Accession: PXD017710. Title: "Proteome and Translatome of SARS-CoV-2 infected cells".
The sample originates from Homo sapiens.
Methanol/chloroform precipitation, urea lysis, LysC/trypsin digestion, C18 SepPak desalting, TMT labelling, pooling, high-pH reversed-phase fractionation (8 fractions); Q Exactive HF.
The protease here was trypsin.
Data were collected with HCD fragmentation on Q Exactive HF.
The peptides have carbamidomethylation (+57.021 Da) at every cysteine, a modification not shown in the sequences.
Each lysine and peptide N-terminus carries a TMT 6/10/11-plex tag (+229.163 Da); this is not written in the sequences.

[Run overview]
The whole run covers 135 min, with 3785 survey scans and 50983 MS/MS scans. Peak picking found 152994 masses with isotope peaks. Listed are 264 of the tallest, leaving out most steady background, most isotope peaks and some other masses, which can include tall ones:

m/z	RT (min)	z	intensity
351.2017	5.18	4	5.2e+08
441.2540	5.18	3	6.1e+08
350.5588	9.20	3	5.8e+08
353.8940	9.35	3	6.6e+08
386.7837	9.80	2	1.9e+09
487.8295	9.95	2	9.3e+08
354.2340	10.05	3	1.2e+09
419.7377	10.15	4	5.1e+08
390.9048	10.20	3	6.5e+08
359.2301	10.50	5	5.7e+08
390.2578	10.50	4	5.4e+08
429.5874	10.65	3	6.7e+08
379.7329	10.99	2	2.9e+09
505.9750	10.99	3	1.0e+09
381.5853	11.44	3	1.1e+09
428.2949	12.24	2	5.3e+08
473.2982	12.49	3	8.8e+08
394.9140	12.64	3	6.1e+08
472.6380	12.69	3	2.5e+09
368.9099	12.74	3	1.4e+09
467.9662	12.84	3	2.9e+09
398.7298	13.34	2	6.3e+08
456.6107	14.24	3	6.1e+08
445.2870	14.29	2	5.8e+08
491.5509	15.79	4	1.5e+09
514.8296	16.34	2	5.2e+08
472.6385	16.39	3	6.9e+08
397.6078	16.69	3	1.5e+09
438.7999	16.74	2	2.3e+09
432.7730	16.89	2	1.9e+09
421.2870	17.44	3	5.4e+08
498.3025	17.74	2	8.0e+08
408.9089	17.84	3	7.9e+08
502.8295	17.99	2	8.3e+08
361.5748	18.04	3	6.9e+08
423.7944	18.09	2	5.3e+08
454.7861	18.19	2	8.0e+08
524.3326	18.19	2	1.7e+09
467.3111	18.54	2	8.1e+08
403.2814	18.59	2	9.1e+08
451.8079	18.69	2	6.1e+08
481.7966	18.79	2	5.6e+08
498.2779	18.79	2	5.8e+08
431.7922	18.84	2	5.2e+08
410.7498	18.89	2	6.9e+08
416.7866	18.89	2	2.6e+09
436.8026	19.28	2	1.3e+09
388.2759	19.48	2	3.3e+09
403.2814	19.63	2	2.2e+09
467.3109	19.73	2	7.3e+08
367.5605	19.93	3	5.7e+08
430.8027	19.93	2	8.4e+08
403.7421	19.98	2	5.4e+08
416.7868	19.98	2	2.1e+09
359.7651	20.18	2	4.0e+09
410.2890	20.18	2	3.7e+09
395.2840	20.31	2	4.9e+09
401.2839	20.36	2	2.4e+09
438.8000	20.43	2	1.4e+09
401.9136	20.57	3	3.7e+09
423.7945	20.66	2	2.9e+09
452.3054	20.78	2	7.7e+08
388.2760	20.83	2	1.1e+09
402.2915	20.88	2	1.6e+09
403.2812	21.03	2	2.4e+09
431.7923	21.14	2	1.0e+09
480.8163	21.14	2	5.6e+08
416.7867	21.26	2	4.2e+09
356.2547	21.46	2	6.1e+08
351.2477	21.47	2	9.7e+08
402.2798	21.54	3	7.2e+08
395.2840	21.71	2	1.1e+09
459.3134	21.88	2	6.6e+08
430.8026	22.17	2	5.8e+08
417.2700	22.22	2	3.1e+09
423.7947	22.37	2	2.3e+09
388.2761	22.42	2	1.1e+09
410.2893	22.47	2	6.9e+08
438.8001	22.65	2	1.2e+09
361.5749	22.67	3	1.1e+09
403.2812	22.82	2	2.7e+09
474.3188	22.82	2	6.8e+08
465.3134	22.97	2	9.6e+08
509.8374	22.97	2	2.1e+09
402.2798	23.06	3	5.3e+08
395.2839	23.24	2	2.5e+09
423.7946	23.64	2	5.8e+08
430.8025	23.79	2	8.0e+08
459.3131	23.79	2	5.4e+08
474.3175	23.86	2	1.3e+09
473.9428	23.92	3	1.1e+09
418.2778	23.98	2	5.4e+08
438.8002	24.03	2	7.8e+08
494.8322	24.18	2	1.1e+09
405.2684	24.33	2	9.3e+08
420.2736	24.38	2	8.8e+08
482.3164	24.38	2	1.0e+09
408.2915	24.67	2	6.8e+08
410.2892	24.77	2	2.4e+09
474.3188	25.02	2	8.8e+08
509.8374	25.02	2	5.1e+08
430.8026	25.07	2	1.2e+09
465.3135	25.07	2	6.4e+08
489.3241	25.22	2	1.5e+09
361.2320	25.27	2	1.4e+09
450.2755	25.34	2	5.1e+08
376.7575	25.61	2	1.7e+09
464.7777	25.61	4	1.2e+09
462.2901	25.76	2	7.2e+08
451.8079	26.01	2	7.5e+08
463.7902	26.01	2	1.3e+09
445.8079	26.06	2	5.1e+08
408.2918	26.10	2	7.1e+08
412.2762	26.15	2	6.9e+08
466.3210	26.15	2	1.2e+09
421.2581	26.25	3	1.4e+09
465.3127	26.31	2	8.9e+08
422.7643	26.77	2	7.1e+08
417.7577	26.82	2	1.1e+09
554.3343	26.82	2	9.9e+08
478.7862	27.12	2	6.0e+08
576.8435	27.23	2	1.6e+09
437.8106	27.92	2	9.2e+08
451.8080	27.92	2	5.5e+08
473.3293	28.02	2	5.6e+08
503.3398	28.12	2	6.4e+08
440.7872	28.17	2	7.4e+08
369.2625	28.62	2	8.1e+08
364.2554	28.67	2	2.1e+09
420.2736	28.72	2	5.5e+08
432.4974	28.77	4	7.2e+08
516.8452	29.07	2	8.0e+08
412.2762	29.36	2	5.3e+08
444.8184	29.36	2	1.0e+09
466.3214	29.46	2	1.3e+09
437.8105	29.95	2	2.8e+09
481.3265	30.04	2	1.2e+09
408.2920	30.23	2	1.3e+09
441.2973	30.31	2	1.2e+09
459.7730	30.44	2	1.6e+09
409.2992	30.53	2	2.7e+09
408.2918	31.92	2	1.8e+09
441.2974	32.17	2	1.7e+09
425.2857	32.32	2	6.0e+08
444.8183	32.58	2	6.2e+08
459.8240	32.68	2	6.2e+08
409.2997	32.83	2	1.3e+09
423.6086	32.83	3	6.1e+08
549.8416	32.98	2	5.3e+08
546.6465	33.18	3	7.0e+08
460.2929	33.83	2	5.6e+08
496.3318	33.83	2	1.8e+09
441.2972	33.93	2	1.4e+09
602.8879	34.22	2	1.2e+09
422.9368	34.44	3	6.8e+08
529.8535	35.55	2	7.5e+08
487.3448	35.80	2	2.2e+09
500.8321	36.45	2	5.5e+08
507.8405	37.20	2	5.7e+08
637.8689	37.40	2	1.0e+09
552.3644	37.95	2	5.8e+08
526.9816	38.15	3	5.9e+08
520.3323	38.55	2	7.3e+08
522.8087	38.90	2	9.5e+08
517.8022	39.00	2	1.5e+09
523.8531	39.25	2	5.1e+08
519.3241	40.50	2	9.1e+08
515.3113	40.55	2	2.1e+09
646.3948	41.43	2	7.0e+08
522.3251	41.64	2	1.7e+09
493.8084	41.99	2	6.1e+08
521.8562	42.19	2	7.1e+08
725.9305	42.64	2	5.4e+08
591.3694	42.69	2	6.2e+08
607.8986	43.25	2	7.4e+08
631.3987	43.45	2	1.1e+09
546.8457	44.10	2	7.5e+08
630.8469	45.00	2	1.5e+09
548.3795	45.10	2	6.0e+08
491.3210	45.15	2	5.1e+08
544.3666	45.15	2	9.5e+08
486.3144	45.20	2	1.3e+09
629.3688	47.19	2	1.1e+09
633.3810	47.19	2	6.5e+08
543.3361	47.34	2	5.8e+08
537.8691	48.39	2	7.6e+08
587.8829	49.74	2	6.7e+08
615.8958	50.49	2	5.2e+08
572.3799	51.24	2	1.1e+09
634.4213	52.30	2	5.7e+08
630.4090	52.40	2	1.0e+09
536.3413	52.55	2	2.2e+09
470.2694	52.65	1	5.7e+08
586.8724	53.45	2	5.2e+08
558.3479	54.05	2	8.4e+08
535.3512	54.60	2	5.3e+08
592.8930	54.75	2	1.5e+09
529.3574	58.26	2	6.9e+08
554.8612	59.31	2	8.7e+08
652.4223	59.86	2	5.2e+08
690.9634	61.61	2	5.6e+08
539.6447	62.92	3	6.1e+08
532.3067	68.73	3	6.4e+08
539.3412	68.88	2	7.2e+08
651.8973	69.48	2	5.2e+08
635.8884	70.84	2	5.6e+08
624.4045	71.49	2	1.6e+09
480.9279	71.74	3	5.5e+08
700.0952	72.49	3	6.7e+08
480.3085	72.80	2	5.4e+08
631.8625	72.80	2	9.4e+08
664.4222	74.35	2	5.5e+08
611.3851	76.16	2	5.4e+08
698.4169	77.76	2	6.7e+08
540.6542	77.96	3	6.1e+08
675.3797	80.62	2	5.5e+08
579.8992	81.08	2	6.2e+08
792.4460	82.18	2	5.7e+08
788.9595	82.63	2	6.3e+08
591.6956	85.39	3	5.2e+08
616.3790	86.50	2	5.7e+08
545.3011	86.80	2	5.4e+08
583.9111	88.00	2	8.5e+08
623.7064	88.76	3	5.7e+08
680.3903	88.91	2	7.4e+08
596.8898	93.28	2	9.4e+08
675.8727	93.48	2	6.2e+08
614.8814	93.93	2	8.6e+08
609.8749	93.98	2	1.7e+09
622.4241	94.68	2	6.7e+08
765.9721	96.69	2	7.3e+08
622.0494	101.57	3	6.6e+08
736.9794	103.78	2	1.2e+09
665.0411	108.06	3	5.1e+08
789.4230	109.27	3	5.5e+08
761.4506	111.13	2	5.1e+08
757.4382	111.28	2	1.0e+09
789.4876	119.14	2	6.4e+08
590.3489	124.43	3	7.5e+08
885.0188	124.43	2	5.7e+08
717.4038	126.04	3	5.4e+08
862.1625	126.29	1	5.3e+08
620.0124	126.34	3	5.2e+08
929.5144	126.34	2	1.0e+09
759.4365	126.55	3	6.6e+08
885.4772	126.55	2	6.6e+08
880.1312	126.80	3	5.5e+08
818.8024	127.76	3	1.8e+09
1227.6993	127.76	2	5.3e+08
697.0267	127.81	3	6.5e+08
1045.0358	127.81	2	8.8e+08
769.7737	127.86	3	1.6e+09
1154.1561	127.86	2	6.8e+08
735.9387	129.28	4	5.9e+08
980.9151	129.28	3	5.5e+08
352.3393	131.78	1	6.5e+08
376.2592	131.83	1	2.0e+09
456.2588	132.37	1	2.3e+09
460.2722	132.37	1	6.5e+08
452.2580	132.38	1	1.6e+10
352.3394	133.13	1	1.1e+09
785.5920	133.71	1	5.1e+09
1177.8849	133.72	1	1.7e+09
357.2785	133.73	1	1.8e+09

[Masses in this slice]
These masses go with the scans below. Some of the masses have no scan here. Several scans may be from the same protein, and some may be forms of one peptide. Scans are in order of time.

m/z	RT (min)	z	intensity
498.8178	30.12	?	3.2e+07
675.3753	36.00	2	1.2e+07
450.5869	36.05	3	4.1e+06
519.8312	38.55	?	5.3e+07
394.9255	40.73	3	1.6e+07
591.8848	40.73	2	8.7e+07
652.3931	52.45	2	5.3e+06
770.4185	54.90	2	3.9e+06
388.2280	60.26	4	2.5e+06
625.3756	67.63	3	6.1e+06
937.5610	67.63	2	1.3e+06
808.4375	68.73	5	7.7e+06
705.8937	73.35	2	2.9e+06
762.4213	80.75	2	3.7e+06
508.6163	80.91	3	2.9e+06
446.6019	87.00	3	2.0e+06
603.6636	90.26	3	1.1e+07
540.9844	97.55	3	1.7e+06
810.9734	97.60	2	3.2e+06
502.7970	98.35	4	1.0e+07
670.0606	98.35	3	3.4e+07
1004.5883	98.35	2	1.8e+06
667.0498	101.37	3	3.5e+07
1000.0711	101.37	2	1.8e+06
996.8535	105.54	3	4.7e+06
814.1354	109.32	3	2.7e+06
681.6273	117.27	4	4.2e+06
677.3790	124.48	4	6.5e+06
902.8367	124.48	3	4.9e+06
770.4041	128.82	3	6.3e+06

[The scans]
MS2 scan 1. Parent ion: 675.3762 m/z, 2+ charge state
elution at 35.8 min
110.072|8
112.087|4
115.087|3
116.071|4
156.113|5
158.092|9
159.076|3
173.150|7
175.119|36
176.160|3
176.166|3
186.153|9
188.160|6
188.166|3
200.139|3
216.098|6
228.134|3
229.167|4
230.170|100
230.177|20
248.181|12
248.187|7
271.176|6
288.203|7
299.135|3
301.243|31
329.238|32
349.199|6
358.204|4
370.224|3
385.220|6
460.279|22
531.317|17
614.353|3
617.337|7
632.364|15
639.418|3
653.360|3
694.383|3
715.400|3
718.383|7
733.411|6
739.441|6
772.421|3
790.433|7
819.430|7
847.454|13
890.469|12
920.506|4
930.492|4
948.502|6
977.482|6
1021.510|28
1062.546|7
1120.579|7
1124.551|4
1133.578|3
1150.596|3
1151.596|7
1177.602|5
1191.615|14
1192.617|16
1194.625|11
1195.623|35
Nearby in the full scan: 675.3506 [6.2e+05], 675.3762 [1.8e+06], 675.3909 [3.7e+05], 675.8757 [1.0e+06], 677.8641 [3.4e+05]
Top candidate: VMATTGGTNLR
How sure: very strong, 99%
Lower-ranked matches: n/a
Marked peaks:
m/z 112.087: imm. R-NH3
m/z 158.092: y_1-NH3
m/z 159.076: internal TG
m/z 175.119: y_1
m/z 200.139: internal NL-CO
m/z 216.098: internal TN
m/z 228.134: internal NL
m/z 230.170: tag ion
m/z 271.176: y_2-NH3
m/z 288.203: y_2
m/z 301.243: a_1
m/z 329.238: b_1
m/z 385.220: y_3-NH3
m/z 460.279: b_2
m/z 531.317: b_3
m/z 614.353: b_4-H2O
m/z 617.337: y_6
m/z 632.364: b_4
m/z 715.400: b_5-H2O
m/z 718.383: y_7
m/z 733.411: b_5
m/z 772.421: b_6-H2O
m/z 790.433: b_6
m/z 819.430: y_8
m/z 847.454: b_7
m/z 890.469: y_9
m/z 920.506: a_8
m/z 930.492: b_8-H2O
m/z 948.502: b_8
m/z 1021.510: y_10
m/z 1062.546: b_9

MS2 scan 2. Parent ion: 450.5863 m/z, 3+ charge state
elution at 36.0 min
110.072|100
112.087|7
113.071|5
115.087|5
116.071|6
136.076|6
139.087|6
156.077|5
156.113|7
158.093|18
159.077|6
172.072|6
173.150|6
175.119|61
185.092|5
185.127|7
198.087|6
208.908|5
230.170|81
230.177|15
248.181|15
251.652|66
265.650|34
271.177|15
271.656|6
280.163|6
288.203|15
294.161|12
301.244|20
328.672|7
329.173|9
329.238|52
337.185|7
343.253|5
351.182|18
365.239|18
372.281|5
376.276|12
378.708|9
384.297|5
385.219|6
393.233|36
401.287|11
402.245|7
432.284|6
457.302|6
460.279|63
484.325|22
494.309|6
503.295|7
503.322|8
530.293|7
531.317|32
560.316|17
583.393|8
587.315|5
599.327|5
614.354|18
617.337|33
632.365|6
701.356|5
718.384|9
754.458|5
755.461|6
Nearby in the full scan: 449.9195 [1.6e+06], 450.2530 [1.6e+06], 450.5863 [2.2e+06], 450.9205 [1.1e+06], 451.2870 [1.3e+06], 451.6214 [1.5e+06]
The same neutral mass as scan 1, in a different charge state and at about the same time. The peaks in common include that scan's b_1, b_2, b_3, b_4, y_1, y_2, y_6 and y_7.
Top candidate: VMATTGGTNLR
How sure: very strong, 99%
Lower-ranked matches: n/a
Marked peaks:
m/z 112.087: imm. R-NH3
m/z 158.093: y_1-NH3
m/z 159.077: internal TG
m/z 175.119: y_1
m/z 230.170: tag ion
m/z 271.177: y_2-NH3
m/z 271.656: y_5-H2O++
m/z 288.203: y_2
m/z 301.244: a_1
m/z 329.238: b_1
m/z 351.182: y_7-NH3++
m/z 385.219: y_3-NH3
m/z 402.245: y_3
m/z 432.284: a_2
m/z 460.279: b_2
m/z 503.295: y_4
m/z 503.322: a_3
m/z 531.317: b_3
m/z 560.316: y_5
m/z 599.327: y_6-H2O
m/z 614.354: b_4-H2O
m/z 617.337: y_6
m/z 632.365: b_4
m/z 701.356: y_7-NH3
m/z 718.384: y_7

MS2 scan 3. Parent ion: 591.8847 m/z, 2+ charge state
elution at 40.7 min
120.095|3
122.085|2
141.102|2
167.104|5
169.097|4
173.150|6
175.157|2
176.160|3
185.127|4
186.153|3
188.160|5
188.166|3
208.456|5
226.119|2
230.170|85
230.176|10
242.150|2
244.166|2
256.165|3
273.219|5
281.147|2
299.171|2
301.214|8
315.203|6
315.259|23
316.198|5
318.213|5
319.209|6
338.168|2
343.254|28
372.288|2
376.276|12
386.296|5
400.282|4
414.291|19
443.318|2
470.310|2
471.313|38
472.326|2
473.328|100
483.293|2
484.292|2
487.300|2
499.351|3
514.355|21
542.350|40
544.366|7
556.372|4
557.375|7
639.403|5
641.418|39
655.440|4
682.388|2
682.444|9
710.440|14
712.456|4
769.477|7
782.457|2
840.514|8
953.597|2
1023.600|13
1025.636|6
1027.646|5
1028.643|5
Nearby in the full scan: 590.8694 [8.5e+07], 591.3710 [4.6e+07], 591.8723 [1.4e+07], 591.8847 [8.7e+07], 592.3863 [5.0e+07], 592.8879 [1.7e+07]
Top candidate: LAGAPAPK
How sure: very strong, 99%
Lower-ranked matches: n/a
Marked peaks:
m/z 141.102: internal AP-CO
m/z 169.097: internal AP
m/z 226.119: internal GAP
m/z 230.170: tag ion
m/z 315.259: a_1
m/z 343.254: b_1
m/z 376.276: y_1
m/z 386.296: a_2
m/z 414.291: b_2
m/z 443.318: a_3
m/z 471.313: b_3
m/z 473.328: y_2
m/z 514.355: a_4
m/z 542.350: b_4
m/z 544.366: y_3
m/z 639.403: b_5
m/z 641.418: y_4
m/z 682.444: a_6
m/z 710.440: b_6
m/z 712.456: y_5
m/z 769.477: y_6
m/z 840.514: y_7

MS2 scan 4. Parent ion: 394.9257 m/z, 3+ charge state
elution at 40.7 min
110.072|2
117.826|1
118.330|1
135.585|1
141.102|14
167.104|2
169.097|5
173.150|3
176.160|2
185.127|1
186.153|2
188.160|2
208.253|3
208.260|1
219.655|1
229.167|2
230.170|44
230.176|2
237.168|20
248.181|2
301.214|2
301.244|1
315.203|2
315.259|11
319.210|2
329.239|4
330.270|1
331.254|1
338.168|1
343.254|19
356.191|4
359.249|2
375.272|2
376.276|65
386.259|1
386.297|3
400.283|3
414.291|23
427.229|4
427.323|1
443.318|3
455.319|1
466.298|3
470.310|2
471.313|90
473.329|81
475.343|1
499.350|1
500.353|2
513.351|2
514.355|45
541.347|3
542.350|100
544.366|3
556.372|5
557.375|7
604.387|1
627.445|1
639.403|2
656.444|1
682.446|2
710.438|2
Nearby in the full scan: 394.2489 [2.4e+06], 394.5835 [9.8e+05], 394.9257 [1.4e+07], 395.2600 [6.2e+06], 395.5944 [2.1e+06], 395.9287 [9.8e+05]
The same neutral mass as scan 3, in a different charge state and at about the same time. Recurring here: scan 3's b_2, b_3, b_4, b_5, b_6, y_1, y_2 and y_3.
Top candidate: LAGAPAPK
How sure: very strong, 99%
Lower-ranked matches: n/a
Marked peaks:
m/z 141.102: internal AP-CO
m/z 169.097: internal AP
m/z 230.170: tag ion
m/z 237.168: y_2++
m/z 315.259: a_1
m/z 343.254: b_1
m/z 359.249: y_1-NH3
m/z 376.276: y_1
m/z 386.297: a_2
m/z 414.291: b_2
m/z 443.318: a_3
m/z 455.319: y_2-H2O
m/z 471.313: b_3
m/z 473.329: y_2
m/z 514.355: a_4
m/z 542.350: b_4
m/z 544.366: y_3
m/z 639.403: b_5
m/z 682.446: a_6
m/z 710.438: b_6

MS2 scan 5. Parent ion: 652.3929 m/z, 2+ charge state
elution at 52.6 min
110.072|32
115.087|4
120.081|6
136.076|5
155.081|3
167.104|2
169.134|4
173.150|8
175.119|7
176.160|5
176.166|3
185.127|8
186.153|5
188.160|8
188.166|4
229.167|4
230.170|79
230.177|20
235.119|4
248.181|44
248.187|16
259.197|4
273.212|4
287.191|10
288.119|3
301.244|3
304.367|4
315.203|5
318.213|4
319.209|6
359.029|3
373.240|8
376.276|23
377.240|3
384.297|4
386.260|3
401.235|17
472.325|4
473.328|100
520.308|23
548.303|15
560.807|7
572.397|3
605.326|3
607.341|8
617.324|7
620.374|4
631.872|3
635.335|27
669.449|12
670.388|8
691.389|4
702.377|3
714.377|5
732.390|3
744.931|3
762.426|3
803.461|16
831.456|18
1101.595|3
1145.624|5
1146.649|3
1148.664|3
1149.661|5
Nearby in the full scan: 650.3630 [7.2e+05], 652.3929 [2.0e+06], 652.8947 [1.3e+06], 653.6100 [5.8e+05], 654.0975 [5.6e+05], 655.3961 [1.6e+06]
Top candidate: GNFSPVPK
How sure: very strong, 99%
Lower-ranked matches: n/a
Marked peaks:
m/z 120.081: imm. F
m/z 230.170: tag ion
m/z 259.197: a_1
m/z 287.191: b_1
m/z 373.240: a_2
m/z 376.276: y_1
m/z 401.235: b_2
m/z 473.328: y_2
m/z 520.308: a_3
m/z 548.303: b_3
m/z 572.397: y_3
m/z 607.341: a_4
m/z 617.324: b_4-H2O
m/z 635.335: b_4
m/z 669.449: y_4
m/z 714.377: b_5-H2O
m/z 732.390: b_5
m/z 803.461: a_6
m/z 831.456: b_6

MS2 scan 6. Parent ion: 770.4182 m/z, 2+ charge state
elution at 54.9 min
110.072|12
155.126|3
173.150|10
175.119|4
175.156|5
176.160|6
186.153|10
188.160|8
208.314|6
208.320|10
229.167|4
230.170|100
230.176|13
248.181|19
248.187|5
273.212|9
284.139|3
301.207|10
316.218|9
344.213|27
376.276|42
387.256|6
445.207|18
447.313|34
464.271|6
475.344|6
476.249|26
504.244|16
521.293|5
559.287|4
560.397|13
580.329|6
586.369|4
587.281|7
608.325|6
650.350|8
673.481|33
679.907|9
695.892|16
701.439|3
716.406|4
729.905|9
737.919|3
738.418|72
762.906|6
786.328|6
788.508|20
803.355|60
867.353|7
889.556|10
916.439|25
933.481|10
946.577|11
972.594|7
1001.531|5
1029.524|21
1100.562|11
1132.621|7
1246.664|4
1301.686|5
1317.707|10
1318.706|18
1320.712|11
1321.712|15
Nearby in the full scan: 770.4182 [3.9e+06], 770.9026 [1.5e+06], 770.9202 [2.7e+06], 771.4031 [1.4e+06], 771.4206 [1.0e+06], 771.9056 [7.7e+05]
Top candidate: NCM(ox)TDLLAK
How sure: very strong, 99%
Lower-ranked matches: n/a
Marked peaks:
m/z 230.170: tag ion
m/z 316.218: a_1
m/z 344.213: b_1
m/z 376.276: y_1
m/z 447.313: y_2
m/z 476.249: a_2
m/z 504.244: b_2
m/z 560.397: y_3
m/z 587.281: b_3-CH4SO
m/z 673.481: y_4
m/z 738.418: p-CH4SO++
m/z 788.508: y_5
m/z 803.355: b_5-CH4SO
m/z 867.353: b_5
m/z 889.556: y_6
m/z 916.439: b_6-CH4SO
m/z 972.594: y_7-CH4SO
m/z 1029.524: b_7-CH4SO
m/z 1100.562: b_8-CH4SO
m/z 1132.621: y_8-CH4SO

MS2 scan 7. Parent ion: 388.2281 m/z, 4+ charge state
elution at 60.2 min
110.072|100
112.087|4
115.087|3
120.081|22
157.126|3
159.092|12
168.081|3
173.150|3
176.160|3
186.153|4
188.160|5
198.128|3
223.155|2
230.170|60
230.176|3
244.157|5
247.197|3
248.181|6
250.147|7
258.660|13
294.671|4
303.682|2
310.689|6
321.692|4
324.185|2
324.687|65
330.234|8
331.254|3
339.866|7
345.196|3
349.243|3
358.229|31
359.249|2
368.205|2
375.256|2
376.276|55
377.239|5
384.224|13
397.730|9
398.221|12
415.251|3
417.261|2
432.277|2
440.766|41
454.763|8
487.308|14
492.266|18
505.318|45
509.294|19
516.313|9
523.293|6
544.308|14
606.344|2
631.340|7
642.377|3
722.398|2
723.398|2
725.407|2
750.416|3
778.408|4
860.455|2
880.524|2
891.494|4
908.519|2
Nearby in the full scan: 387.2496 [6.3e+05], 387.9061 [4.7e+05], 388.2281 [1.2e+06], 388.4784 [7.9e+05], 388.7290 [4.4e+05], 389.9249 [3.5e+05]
Top candidate: FDRFLHEK
How sure: very strong, 99%
Lower-ranked matches: n/a
Marked peaks:
m/z 110.072: imm. H
m/z 112.087: imm. R-NH3
m/z 120.081: imm. F
m/z 230.170: tag ion
m/z 244.157: y_2-H2O++
m/z 321.692: y_3++
m/z 324.687: b_3++
m/z 349.243: a_1
m/z 359.249: y_1-NH3
m/z 376.276: y_1
m/z 377.239: b_1
m/z 398.221: b_4++
m/z 417.261: internal RFL
m/z 454.763: b_5++
m/z 487.308: y_2-H2O
m/z 492.266: b_2
m/z 505.318: y_2
m/z 523.293: b_6++
m/z 631.340: b_3-NH3
m/z 642.377: y_3
m/z 778.408: b_4-NH3
m/z 880.524: a_5
m/z 891.494: b_5-NH3
m/z 908.519: b_5

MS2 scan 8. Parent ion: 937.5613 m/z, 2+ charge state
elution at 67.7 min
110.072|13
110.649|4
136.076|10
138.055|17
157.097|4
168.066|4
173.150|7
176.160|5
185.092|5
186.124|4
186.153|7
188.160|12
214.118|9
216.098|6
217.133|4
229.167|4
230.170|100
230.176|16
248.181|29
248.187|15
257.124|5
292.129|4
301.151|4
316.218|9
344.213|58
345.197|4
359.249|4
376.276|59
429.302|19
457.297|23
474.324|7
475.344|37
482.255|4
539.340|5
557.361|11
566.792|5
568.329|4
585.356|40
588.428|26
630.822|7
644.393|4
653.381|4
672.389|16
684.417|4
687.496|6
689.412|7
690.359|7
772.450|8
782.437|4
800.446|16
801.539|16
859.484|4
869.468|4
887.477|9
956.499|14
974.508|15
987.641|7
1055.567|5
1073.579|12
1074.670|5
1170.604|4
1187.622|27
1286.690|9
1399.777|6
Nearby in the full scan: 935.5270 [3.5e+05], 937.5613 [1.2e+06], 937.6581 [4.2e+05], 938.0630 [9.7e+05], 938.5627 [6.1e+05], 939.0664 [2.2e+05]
Top candidate: NLQSQSSVNVIVK
How sure: very strong, 99%
Lower-ranked matches: n/a
Marked peaks:
m/z 186.124: internal VN-CO
m/z 214.118: internal VN
m/z 216.098: internal QS
m/z 230.170: tag ion
m/z 301.151: internal SVN
m/z 316.218: a_1
m/z 344.213: b_1
m/z 359.249: y_1-NH3
m/z 376.276: y_1
m/z 429.302: a_2
m/z 457.297: b_2
m/z 475.344: y_2
m/z 557.361: a_3
m/z 568.329: b_3-NH3
m/z 585.356: b_3
m/z 588.428: y_3
m/z 644.393: a_4
m/z 672.389: b_4
m/z 687.496: y_4
m/z 772.450: a_5
m/z 782.437: b_5-H2O
m/z 800.446: b_5
m/z 801.539: y_5
m/z 859.484: a_6
m/z 869.468: b_6-H2O
m/z 887.477: b_6
m/z 956.499: b_7-H2O
m/z 974.508: b_7
m/z 987.641: y_7
m/z 1055.567: b_8-H2O
m/z 1073.579: b_8
m/z 1074.670: y_8
m/z 1170.604: b_9-NH3
m/z 1187.622: b_9
m/z 1286.690: b_10
m/z 1399.777: b_11

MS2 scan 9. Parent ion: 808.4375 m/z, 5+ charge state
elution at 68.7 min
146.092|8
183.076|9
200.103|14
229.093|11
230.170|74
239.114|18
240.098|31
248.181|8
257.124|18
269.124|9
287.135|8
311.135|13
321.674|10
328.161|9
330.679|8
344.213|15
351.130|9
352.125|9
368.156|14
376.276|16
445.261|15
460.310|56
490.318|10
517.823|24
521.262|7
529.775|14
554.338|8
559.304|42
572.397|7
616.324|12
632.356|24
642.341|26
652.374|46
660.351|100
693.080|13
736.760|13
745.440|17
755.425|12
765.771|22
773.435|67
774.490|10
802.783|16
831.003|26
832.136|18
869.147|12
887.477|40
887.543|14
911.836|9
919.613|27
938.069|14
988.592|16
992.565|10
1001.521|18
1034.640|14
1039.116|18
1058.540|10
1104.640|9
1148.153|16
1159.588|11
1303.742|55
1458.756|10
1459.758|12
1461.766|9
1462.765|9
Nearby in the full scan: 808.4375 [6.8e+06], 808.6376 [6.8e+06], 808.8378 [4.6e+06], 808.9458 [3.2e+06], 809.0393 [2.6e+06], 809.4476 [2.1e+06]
Top candidate: NTNTINNGTQQQAQSMTTTIKPGDDWKK isolated at M+1
How sure: strong, 95%
Lower-ranked matches: n/a
Marked peaks:
m/z 200.103: internal QA
m/z 229.093: internal NN
m/z 230.170: tag ion
m/z 257.124: internal QQ
m/z 269.124: internal GTQ-H2O
m/z 287.135: internal GTQ
m/z 328.161: internal QQA
m/z 344.213: b_1
m/z 376.276: y_1
m/z 445.261: b_2
m/z 460.310: y_3++
m/z 517.823: y_4++
m/z 554.338: y_8+++
m/z 559.304: b_3
m/z 572.397: internal TIK
m/z 632.356: a_4
m/z 642.341: b_4-H2O
m/z 652.374: y_7++
m/z 660.351: b_4
m/z 693.080: y_12+++
m/z 736.760: y_13+++
m/z 745.440: a_5
m/z 755.425: b_5-H2O
m/z 765.771: y_14+++
m/z 773.435: b_5
m/z 831.003: y_8++
m/z 832.136: y_16+++
m/z 887.477: b_6
m/z 887.543: y_9++
m/z 919.613: y_3
m/z 938.069: y_10++
m/z 988.592: y_11++
m/z 1001.521: b_7
m/z 1034.640: y_4
m/z 1039.116: y_12++
m/z 1058.540: b_8
m/z 1104.640: y_13++
m/z 1148.153: y_14++
m/z 1159.588: b_9
m/z 1303.742: y_7

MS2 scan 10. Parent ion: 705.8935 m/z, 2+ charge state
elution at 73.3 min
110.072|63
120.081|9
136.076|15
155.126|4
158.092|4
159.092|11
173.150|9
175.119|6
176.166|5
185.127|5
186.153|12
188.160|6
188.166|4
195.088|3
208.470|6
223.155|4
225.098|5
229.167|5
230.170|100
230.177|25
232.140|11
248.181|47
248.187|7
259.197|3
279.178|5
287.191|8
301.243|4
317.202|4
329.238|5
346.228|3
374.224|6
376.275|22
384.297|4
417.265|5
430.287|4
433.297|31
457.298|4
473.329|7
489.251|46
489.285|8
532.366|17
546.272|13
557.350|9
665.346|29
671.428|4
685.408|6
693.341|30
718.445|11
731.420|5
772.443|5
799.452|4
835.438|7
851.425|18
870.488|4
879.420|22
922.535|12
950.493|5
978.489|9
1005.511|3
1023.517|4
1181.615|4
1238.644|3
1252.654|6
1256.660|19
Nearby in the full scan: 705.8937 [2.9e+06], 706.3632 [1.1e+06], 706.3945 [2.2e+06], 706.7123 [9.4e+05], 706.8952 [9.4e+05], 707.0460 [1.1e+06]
Top candidate: GSDGFWVGK
How sure: very strong, 99%
Lower-ranked matches: n/a
Marked peaks:
m/z 120.081: imm. F
m/z 159.092: imm. W
m/z 230.170: tag ion
m/z 259.197: a_1
m/z 287.191: b_1
m/z 346.228: a_2
m/z 374.224: b_2
m/z 376.275: y_1
m/z 433.297: y_2
m/z 489.251: b_3
m/z 532.366: y_3
m/z 546.272: b_4
m/z 665.346: a_5
m/z 693.341: b_5
m/z 718.445: y_4
m/z 851.425: a_6
m/z 879.420: b_6
m/z 922.535: y_6
m/z 950.493: a_7
m/z 978.489: b_7

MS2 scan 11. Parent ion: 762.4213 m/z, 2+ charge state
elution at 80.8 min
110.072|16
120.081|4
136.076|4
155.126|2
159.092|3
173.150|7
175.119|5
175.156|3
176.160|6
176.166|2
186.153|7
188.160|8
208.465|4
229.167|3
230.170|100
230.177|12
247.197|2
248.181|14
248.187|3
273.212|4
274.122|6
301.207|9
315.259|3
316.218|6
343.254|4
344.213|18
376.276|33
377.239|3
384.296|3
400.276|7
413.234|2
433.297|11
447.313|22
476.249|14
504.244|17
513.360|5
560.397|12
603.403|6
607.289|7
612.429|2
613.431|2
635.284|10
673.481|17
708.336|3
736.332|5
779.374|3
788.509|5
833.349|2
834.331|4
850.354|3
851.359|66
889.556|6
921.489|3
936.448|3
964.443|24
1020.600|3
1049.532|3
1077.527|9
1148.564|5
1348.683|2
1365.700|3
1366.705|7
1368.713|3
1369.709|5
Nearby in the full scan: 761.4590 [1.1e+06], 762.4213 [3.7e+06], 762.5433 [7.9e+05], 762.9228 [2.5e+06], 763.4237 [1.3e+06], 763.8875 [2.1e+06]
Relative to scan 6, this peptide measures about 15.99 Da lighter. The peaks in common include scan 6's b_1, b_2, y_1, y_2, y_3, y_4, y_5 and y_6. Moved by the same mass: scan 6's b_5 to 851.359.
Top candidate: NCMTDLLAK
How sure: very strong, 99%
Lower-ranked matches: n/a
Marked peaks:
m/z 230.170: tag ion
m/z 316.218: a_1
m/z 344.213: b_1
m/z 376.276: y_1
m/z 447.313: y_2
m/z 476.249: a_2
m/z 504.244: b_2
m/z 560.397: y_3
m/z 607.289: a_3
m/z 635.284: b_3
m/z 673.481: y_4
m/z 708.336: a_4
m/z 736.332: b_4
m/z 788.509: y_5
m/z 833.349: b_5-H2O
m/z 834.331: b_5-NH3
m/z 851.359: b_5
m/z 889.556: y_6
m/z 936.448: a_6
m/z 964.443: b_6
m/z 1020.600: y_7
m/z 1049.532: a_7
m/z 1077.527: b_7
m/z 1148.564: b_8

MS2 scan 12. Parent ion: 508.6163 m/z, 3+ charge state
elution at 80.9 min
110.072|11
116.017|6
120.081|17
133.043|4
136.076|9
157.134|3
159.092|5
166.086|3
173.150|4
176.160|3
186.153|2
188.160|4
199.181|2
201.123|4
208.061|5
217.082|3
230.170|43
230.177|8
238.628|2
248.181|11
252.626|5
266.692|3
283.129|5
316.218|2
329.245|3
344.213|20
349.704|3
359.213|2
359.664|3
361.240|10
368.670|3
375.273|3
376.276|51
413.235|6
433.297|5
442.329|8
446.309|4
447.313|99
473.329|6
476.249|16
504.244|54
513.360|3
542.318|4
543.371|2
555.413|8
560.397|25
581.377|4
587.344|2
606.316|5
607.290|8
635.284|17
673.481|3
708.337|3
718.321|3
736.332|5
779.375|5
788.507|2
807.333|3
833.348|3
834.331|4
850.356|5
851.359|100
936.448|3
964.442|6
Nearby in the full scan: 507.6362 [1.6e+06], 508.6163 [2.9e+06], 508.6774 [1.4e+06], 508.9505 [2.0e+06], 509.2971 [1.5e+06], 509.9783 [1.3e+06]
The same neutral mass as scan 11, at another charge and at about the same time. Recurring here: scan 11's b_4, b_5, b_6, y_1, y_2, y_3, y_4 and y_5.
Top candidate: NCMTDLLAK
How sure: very strong, 99%
Lower-ranked matches: n/a
Marked peaks:
m/z 133.043: imm. C(cam)
m/z 217.082: internal TD
m/z 230.170: tag ion
m/z 316.218: a_1
m/z 344.213: b_1
m/z 376.276: y_1
m/z 447.313: y_2
m/z 476.249: a_2
m/z 504.244: b_2
m/z 543.371: y_3-NH3
m/z 560.397: y_3
m/z 607.290: a_3
m/z 635.284: b_3
m/z 673.481: y_4
m/z 708.337: a_4
m/z 718.321: b_4-H2O
m/z 736.332: b_4
m/z 788.507: y_5
m/z 833.348: b_5-H2O
m/z 834.331: b_5-NH3
m/z 851.359: b_5
m/z 936.448: a_6
m/z 964.442: b_6

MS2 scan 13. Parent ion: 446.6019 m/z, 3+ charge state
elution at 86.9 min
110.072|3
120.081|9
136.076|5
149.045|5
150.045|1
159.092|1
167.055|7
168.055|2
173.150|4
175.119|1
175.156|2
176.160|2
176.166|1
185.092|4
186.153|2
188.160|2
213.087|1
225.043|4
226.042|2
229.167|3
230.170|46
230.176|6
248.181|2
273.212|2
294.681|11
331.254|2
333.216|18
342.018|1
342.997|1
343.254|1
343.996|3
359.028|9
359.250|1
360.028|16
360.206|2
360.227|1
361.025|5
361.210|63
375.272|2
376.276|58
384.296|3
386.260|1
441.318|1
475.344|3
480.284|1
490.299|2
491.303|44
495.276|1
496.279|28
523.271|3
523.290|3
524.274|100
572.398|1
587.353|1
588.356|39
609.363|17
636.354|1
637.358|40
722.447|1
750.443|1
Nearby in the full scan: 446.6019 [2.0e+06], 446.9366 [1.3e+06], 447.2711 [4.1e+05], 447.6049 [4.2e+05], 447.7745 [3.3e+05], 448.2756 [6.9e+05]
Top candidate: MYLLPDK
How sure: very strong, 99%
Lower-ranked matches: n/a
Marked peaks:
m/z 136.076: imm. Y
m/z 185.092: internal PD-CO
m/z 213.087: internal PD
m/z 230.170: tag ion
m/z 294.681: y_3++
m/z 333.216: a_1
m/z 359.250: y_1-NH3
m/z 361.210: b_1
m/z 376.276: y_1
m/z 491.303: y_2
m/z 496.279: a_2
m/z 524.274: b_2
m/z 588.356: y_3
m/z 609.363: a_3
m/z 637.358: b_3
m/z 722.447: a_4
m/z 750.443: b_4

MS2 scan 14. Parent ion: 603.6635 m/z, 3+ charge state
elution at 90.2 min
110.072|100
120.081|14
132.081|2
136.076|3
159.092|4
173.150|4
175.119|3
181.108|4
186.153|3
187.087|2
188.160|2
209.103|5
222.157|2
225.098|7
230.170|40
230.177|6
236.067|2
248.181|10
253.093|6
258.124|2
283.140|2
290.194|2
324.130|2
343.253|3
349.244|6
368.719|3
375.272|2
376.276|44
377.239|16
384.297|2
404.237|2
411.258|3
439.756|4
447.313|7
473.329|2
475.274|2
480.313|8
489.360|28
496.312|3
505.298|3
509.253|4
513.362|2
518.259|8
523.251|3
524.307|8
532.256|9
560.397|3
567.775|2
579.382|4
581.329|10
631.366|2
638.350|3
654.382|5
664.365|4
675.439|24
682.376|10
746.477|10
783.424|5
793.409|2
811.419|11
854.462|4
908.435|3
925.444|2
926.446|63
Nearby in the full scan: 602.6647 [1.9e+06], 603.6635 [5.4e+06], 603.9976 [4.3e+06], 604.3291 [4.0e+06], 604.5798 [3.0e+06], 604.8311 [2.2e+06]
Top candidate: FFGTEDHAWIK
How sure: very strong, 99%
Lower-ranked matches: n/a
Marked peaks:
m/z 110.072: imm. H
m/z 120.081: imm. F
m/z 159.092: imm. W
m/z 181.108: internal HA-CO
m/z 209.103: internal HA
m/z 225.098: internal DH-CO
m/z 230.170: tag ion
m/z 253.093: internal DH
m/z 258.124: internal AW
m/z 324.130: internal DHA
m/z 349.244: a_1
m/z 376.276: y_1
m/z 377.239: b_1
m/z 489.360: y_2
m/z 496.312: a_2
m/z 523.251: b_7-H2O++
m/z 524.307: b_2
m/z 532.256: b_7++
m/z 567.775: b_8++
m/z 581.329: b_3
m/z 654.382: a_4
m/z 664.365: b_4-H2O
m/z 675.439: y_3
m/z 682.376: b_4
m/z 746.477: y_4
m/z 783.424: a_5
m/z 793.409: b_5-H2O
m/z 811.419: b_5
m/z 908.435: b_6-H2O
m/z 926.446: b_6

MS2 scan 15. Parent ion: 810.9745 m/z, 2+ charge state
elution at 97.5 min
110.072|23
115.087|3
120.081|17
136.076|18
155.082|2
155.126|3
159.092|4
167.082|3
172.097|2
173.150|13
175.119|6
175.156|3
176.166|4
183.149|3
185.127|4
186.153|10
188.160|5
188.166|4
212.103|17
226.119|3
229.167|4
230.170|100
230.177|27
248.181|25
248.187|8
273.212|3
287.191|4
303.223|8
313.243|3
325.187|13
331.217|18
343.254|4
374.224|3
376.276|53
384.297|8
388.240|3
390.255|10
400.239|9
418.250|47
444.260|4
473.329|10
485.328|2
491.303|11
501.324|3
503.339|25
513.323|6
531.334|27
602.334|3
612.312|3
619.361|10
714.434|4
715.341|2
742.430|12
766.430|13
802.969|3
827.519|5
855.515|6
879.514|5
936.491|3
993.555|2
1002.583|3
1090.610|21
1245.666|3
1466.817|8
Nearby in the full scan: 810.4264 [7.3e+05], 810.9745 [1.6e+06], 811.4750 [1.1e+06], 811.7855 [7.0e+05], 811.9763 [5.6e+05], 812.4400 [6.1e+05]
Top candidate: TSLPNLFQDK
How sure: very strong, 99%
Lower-ranked matches: n/a
Marked peaks:
m/z 120.081: imm. F
m/z 212.103: internal PN
m/z 230.170: tag ion
m/z 303.223: a_1
m/z 325.187: internal LPN
m/z 331.217: b_1
m/z 376.276: y_1
m/z 390.255: a_2
m/z 400.239: b_2-H2O
m/z 418.250: b_2
m/z 491.303: y_2
m/z 503.339: a_3
m/z 513.323: b_3-H2O
m/z 531.334: b_3
m/z 602.334: y_3-NH3
m/z 619.361: y_3
m/z 714.434: a_5
m/z 715.341: internal PNLFQD
m/z 742.430: b_5
m/z 766.430: y_4
m/z 827.519: a_6
m/z 855.515: b_6
m/z 879.514: y_5
m/z 993.555: y_6
m/z 1002.583: b_7
m/z 1090.610: y_7
m/z 1245.666: b_9

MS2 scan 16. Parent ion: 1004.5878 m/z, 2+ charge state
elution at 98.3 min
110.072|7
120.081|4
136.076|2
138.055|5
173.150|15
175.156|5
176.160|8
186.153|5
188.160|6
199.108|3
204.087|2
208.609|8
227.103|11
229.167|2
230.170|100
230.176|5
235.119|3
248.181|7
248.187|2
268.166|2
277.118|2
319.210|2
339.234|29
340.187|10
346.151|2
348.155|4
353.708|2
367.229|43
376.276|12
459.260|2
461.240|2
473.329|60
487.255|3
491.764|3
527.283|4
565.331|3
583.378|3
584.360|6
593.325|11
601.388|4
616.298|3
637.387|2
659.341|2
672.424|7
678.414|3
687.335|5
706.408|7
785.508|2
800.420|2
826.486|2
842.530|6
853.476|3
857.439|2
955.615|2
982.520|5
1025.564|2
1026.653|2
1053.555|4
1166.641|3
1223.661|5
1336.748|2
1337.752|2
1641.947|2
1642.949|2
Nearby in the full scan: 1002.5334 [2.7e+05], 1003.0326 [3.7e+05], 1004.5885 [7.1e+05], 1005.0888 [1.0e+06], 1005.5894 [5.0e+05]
Top candidate: HPELFEALGIAQPK
How sure: very strong, 99%
Lower-ranked matches: n/a
Marked peaks:
m/z 110.072: imm. H
m/z 120.081: imm. F
m/z 199.108: internal PE-CO
m/z 227.103: internal PE
m/z 230.170: tag ion
m/z 277.118: internal FE
m/z 339.234: a_1
m/z 340.187: internal PEL
m/z 348.155: internal FEA
m/z 367.229: b_1
m/z 376.276: y_1
m/z 461.240: internal LFEA
m/z 473.329: y_2
m/z 487.255: internal PELF
m/z 527.283: b_7++
m/z 565.331: a_3
m/z 583.378: y_3-H2O
m/z 584.360: y_3-NH3
m/z 593.325: b_3
m/z 601.388: y_3
m/z 616.298: internal PELFE
m/z 672.424: y_4
m/z 678.414: a_4
m/z 687.335: internal PELFEA
m/z 706.408: b_4
m/z 785.508: y_5
m/z 842.530: y_6
m/z 853.476: b_5
m/z 955.615: y_7
m/z 982.520: b_6
m/z 1025.564: a_7
m/z 1026.653: y_8
m/z 1053.555: b_7
m/z 1166.641: b_8
m/z 1223.661: b_9
m/z 1336.748: b_10
m/z 1337.752: b_10 13C
m/z 1641.947: y_13
m/z 1642.949: y_13 13C

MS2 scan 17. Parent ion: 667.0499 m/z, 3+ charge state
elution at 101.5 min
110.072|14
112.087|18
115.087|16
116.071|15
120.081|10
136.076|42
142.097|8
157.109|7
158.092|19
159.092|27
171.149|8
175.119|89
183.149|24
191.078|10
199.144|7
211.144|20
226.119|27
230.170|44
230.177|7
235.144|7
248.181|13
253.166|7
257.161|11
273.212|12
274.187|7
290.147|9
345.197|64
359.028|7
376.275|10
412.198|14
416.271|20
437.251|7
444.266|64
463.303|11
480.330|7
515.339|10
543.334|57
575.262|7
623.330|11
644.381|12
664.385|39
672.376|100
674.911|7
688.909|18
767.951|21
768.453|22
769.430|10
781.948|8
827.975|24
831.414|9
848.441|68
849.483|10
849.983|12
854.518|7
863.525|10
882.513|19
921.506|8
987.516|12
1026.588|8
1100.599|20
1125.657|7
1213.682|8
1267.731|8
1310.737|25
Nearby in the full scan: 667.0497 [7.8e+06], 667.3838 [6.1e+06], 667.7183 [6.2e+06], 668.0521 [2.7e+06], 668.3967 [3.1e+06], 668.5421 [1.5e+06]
Top candidate: DVVEPLLRPQWYVR
How sure: very strong, 99%
Lower-ranked matches: n/a
Marked peaks:
m/z 112.087: imm. R-NH3
m/z 136.076: imm. Y
m/z 157.109: y_1-H2O
m/z 158.092: y_1-NH3
m/z 159.092: imm. W
m/z 171.149: internal VV-CO
m/z 175.119: y_1
m/z 183.149: internal PL-CO
m/z 199.144: internal VV
m/z 211.144: internal PL
m/z 226.119: internal PQ
m/z 230.170: tag ion
m/z 257.161: y_2-NH3
m/z 274.187: y_2
m/z 345.197: b_1
m/z 412.198: internal PQW
m/z 416.271: a_2
m/z 437.251: y_3
m/z 444.266: b_2
m/z 480.330: internal PLLR
m/z 515.339: a_3
m/z 543.334: b_3
m/z 575.262: internal PQWY
m/z 623.330: y_4
m/z 644.381: a_4
m/z 664.385: y_10++
m/z 672.376: b_4
m/z 688.909: b_10++
m/z 769.430: b_5
m/z 781.948: b_11++
m/z 827.975: y_13++
m/z 831.414: y_6-NH3
m/z 848.441: y_6
m/z 854.518: a_6
m/z 882.513: b_6
m/z 987.516: y_7-NH3
m/z 1100.599: y_8-NH3
m/z 1213.682: y_9-NH3
m/z 1310.737: y_10-NH3

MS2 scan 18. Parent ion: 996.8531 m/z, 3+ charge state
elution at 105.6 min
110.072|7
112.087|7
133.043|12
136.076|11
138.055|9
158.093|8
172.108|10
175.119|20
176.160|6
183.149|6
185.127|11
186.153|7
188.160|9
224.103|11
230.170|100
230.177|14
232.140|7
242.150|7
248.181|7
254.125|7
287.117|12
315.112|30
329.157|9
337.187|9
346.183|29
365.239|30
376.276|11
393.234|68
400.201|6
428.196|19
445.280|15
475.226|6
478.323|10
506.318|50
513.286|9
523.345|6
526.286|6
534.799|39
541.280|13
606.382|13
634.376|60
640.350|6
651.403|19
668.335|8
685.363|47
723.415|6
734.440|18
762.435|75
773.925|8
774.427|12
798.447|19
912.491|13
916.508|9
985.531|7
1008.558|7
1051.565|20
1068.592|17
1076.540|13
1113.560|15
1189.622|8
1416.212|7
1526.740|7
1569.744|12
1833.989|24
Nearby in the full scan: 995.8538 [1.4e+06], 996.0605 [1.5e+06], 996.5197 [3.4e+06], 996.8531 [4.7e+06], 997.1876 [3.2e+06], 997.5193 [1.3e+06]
Top candidate: YLQQPGCLLVGTNMDNRLPLENGR isolated at M+1
How sure: very strong, 99%
Lower-ranked matches: n/a
Marked peaks:
m/z 112.087: imm. R-NH3
m/z 133.043: imm. C(cam)
m/z 136.076: imm. Y
m/z 158.093: y_1-NH3
m/z 175.119: y_1
m/z 230.170: tag ion
m/z 232.140: y_2
m/z 242.150: internal LQ
m/z 315.112: internal PGC
m/z 329.157: y_3-NH3
m/z 346.183: y_3
m/z 365.239: a_1
m/z 393.234: b_1
m/z 428.196: internal PGCL
m/z 475.226: y_4
m/z 478.323: a_2
m/z 506.318: b_2
m/z 526.286: y_9-NH3++
m/z 534.799: y_9++
m/z 541.280: internal PGCLL
m/z 606.382: a_3
m/z 634.376: b_3
m/z 640.350: internal PGCLLV
m/z 668.335: y_6-NH3
m/z 685.363: y_6
m/z 734.440: a_4
m/z 762.435: b_4
m/z 798.447: y_7
m/z 916.508: b_6
m/z 1051.565: y_9-NH3
m/z 1068.592: y_9
m/z 1076.540: b_7
m/z 1113.560: y_20++
m/z 1189.622: b_8
m/z 1569.744: y_14-NH3

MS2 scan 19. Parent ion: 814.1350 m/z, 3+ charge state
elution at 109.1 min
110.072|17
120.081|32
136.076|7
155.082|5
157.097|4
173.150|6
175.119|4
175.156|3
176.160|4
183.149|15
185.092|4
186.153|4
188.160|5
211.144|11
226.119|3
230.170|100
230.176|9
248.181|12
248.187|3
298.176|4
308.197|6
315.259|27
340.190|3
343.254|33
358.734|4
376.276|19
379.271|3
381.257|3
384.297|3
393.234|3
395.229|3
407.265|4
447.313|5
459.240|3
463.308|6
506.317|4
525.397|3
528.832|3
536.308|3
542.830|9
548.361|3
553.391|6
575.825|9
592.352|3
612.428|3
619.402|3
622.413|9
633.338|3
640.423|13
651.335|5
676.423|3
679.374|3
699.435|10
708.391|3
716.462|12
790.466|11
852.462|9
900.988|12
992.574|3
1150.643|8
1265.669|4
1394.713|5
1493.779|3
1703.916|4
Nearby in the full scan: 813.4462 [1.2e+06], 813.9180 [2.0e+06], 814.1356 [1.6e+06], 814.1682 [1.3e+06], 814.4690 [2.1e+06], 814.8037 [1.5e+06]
Top candidate: LPLSPPLVEDSAFEPSRK
How sure: very strong, 98%
Lower-ranked matches: n/a
Marked peaks:
m/z 120.081: imm. F
m/z 157.097: internal SP-CO
m/z 183.149: internal PL-CO
m/z 185.092: internal SP
m/z 211.144: internal PL
m/z 230.170: tag ion
m/z 298.176: internal PLS
m/z 308.197: internal PPL
m/z 315.259: a_1
m/z 343.254: b_1
m/z 358.734: y_4++
m/z 376.276: y_1
m/z 395.229: internal PLSP
m/z 407.265: internal PPLV
m/z 525.397: a_3
m/z 536.308: internal PPLVE
m/z 553.391: b_3
m/z 575.825: y_8++
m/z 612.428: a_4
m/z 622.413: b_4-H2O
m/z 633.338: y_9++
m/z 640.423: b_4
m/z 651.335: internal PPLVED
m/z 699.435: y_4-NH3
m/z 716.462: y_4
m/z 852.462: y_13++
m/z 900.988: y_14++
m/z 992.574: y_6
m/z 1150.643: y_8
m/z 1265.669: y_9
m/z 1394.713: y_10
m/z 1493.779: y_11
m/z 1703.916: y_13

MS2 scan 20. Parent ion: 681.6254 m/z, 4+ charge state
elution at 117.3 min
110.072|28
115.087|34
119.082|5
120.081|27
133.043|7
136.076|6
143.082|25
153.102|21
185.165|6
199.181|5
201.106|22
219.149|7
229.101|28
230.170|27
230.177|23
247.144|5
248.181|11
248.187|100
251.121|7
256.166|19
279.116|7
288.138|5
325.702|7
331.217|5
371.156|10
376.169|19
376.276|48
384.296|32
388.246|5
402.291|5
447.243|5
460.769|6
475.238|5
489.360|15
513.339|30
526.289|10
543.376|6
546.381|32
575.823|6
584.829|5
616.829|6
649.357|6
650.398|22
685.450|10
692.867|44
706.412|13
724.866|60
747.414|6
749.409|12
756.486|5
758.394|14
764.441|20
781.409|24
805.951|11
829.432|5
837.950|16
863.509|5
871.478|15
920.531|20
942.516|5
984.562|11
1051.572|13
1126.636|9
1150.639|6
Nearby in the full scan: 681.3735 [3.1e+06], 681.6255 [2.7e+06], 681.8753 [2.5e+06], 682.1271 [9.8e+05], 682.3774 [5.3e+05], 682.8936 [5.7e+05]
Top candidate: TVM(ox)VGDRLDTDILLGATCGLK isolated at M+1
How sure: strong, 90%
Lower-ranked matches: n/a
Marked peaks:
m/z 133.043: imm. C(cam)
m/z 230.170: tag ion
m/z 331.217: b_1
m/z 376.276: y_1
m/z 402.291: a_2
m/z 489.360: y_2
m/z 546.381: y_3
m/z 616.829: b_9++
m/z 706.412: y_4
m/z 724.866: b_11++
m/z 781.409: b_12++
m/z 829.432: b_13-NH3++
m/z 837.950: b_13++

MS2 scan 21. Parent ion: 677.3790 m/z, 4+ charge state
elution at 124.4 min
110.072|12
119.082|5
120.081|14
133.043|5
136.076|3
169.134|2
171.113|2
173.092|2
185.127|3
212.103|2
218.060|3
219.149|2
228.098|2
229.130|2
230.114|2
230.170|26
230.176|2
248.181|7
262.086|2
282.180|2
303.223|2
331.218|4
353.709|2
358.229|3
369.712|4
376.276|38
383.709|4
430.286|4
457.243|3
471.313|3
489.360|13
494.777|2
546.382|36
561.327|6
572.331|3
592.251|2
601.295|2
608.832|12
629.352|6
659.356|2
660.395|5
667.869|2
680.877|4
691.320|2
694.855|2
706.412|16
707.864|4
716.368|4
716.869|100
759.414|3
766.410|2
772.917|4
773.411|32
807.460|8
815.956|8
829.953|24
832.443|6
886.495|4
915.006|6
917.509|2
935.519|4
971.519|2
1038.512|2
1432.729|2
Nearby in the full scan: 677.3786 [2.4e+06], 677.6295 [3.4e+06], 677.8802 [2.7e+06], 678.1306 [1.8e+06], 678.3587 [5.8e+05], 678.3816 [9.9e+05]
Top candidate: TVMVGDRLDTDILLGATCGLK
How sure: very strong, 99%
Lower-ranked matches: n/a
Marked peaks:
m/z 133.043: imm. C(cam)
m/z 171.113: internal LG
m/z 173.092: internal AT
m/z 212.103: internal GAT-H2O
m/z 218.060: internal CG
m/z 230.114: internal GAT
m/z 230.170: tag ion
m/z 262.086: internal TC
m/z 303.223: a_1
m/z 331.218: b_1
m/z 353.709: y_4++
m/z 376.276: y_1
m/z 430.286: b_2
m/z 489.360: y_2
m/z 494.777: b_7++
m/z 546.382: y_3
m/z 561.327: b_3
m/z 608.832: b_9++
m/z 659.356: b_10++
m/z 660.395: b_4
m/z 706.412: y_4
m/z 707.864: b_11-H2O++
m/z 716.869: b_11++
m/z 773.411: b_12++
m/z 807.460: y_5
m/z 829.953: b_13++
m/z 832.443: b_6
m/z 886.495: b_14++
m/z 915.006: b_15++
m/z 917.509: y_7-H2O
m/z 935.519: y_7
m/z 971.519: b_7-NH3
m/z 1432.729: b_11

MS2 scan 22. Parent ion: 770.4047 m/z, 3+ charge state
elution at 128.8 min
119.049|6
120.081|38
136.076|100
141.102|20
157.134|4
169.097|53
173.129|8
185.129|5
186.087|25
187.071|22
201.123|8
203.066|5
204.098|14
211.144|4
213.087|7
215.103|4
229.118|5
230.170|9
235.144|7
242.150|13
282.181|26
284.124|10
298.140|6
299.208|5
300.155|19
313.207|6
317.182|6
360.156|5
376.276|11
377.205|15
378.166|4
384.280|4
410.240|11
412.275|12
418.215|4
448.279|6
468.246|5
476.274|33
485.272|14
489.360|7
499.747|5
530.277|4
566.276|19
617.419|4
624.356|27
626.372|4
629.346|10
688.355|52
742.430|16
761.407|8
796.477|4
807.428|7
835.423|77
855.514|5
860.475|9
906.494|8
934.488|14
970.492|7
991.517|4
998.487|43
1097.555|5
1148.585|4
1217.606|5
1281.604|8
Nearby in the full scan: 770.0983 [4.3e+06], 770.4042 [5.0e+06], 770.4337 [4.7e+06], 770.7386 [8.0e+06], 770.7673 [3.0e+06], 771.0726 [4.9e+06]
Top candidate: M(ox)VPDFYVDSIADLLPALQG
How sure: very strong, 99%
Lower-ranked matches: n/a
Marked peaks:
m/z 120.081: imm. F
m/z 136.076: imm. Y
m/z 141.102: internal PA-CO
m/z 157.134: internal IA-CO
m/z 169.097: internal PA
m/z 173.129: internal SI-CO
m/z 185.129: internal IA
m/z 186.087: y_2-H2O
m/z 187.071: y_2-NH3
m/z 201.123: internal SI
m/z 203.066: internal DS
m/z 204.098: y_2
m/z 211.144: internal LP
m/z 213.087: internal PD
m/z 215.103: internal VD
m/z 229.118: internal DL
m/z 230.170: tag ion
m/z 242.150: internal LQ
m/z 282.181: internal LPA
m/z 300.155: y_3-NH3
m/z 317.182: y_3
m/z 360.156: internal PDF
m/z 377.205: b_1
m/z 378.166: internal YVD
m/z 410.240: internal PALQ
m/z 412.275: b_2-CH4SO
m/z 448.279: a_2
m/z 468.246: y_5-NH3
m/z 476.274: b_2
m/z 485.272: y_5
m/z 624.356: b_4-CH4SO
m/z 688.355: b_4
m/z 807.428: a_5
m/z 835.423: b_5
m/z 934.488: b_6-CH4SO
m/z 970.492: a_6
m/z 998.487: b_6
m/z 1097.555: b_7
m/z 1148.585: b_8-CH4SO
m/z 1281.604: b_9-H2O

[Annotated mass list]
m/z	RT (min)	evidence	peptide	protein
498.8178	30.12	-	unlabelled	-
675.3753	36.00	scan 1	VMATTGGTNLR	DDX6
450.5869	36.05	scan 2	VMATTGGTNLR	DDX6
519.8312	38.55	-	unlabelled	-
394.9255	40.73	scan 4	LAGAPAPK	PGP
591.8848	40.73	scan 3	LAGAPAPK	PGP
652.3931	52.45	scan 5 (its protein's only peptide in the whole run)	GNFSPVPK	RABGAP1L (rests on one peptide)
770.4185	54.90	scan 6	NCM(ox)TDLLAK	REEP5
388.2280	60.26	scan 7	FDRFLHEK	REEP5
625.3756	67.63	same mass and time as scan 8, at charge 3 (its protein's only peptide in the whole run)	NLQSQSSVNVIVK	KIAA0319L (rests on one peptide)
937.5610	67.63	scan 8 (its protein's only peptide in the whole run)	NLQSQSSVNVIVK	KIAA0319L (rests on one peptide)
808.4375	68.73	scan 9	NTNTINNGTQQQAQSMTTTIKPGDDWKK isolated at M+1	DDX6
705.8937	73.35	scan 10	GSDGFWVGK	USP48
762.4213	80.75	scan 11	NCMTDLLAK	REEP5
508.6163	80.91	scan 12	NCMTDLLAK	REEP5
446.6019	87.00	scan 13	MYLLPDK	ESYT2
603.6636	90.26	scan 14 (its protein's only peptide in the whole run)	FFGTEDHAWIK	GLYR1 (rests on one peptide)
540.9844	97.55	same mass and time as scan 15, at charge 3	TSLPNLFQDK	USP48
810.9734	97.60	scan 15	TSLPNLFQDK	USP48
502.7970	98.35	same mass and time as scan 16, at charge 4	HPELFEALGIAQPK	PSMC5
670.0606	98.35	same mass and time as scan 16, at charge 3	HPELFEALGIAQPK	PSMC5
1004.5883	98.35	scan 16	HPELFEALGIAQPK	PSMC5
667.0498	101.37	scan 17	DVVEPLLRPQWYVR	VARS1
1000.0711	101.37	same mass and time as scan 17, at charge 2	DVVEPLLRPQWYVR	VARS1
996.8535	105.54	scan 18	YLQQPGCLLVGTNMDNRLPLENGR isolated at M+1	PGP
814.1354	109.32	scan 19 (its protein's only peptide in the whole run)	LPLSPPLVEDSAFEPSRK	MOCS2 (rests on one peptide)
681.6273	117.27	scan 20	TVM(ox)VGDRLDTDILLGATCGLK isolated at M+1	PGP
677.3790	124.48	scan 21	TVMVGDRLDTDILLGATCGLK	PGP
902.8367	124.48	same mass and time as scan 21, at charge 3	TVMVGDRLDTDILLGATCGLK	PGP
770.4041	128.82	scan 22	M(ox)VPDFYVDSIADLLPALQG	PGP

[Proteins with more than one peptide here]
- Scans 1, 2 and 9: 2 peptides of Probable ATP-dependent RNA helicase DDX6 (DDX6, P26196). These scans cover residues 47-74 and 196-206 of its 483 residues.
- Scans 3, 4, 18, 20, 21 and 22: 4 peptides of Glycerol-3-phosphate phosphatase (PGP, A6NDG6). These scans cover residues 113-120, 187-210, 255-275 and 303-321 of its 321 residues.
- Scans 6, 7, 11 and 12: 2 peptides of Receptor expression-enhancing protein 5 (REEP5, Q00765). These scans cover residues 9-25 of its 189 residues.
- Scans 10 and 15: 2 peptides of Ubiquitin carboxyl-terminal hydrolase 48 (USP48, Q86UV5). These scans cover residues 588-596 and 718-727 of its 1035 residues.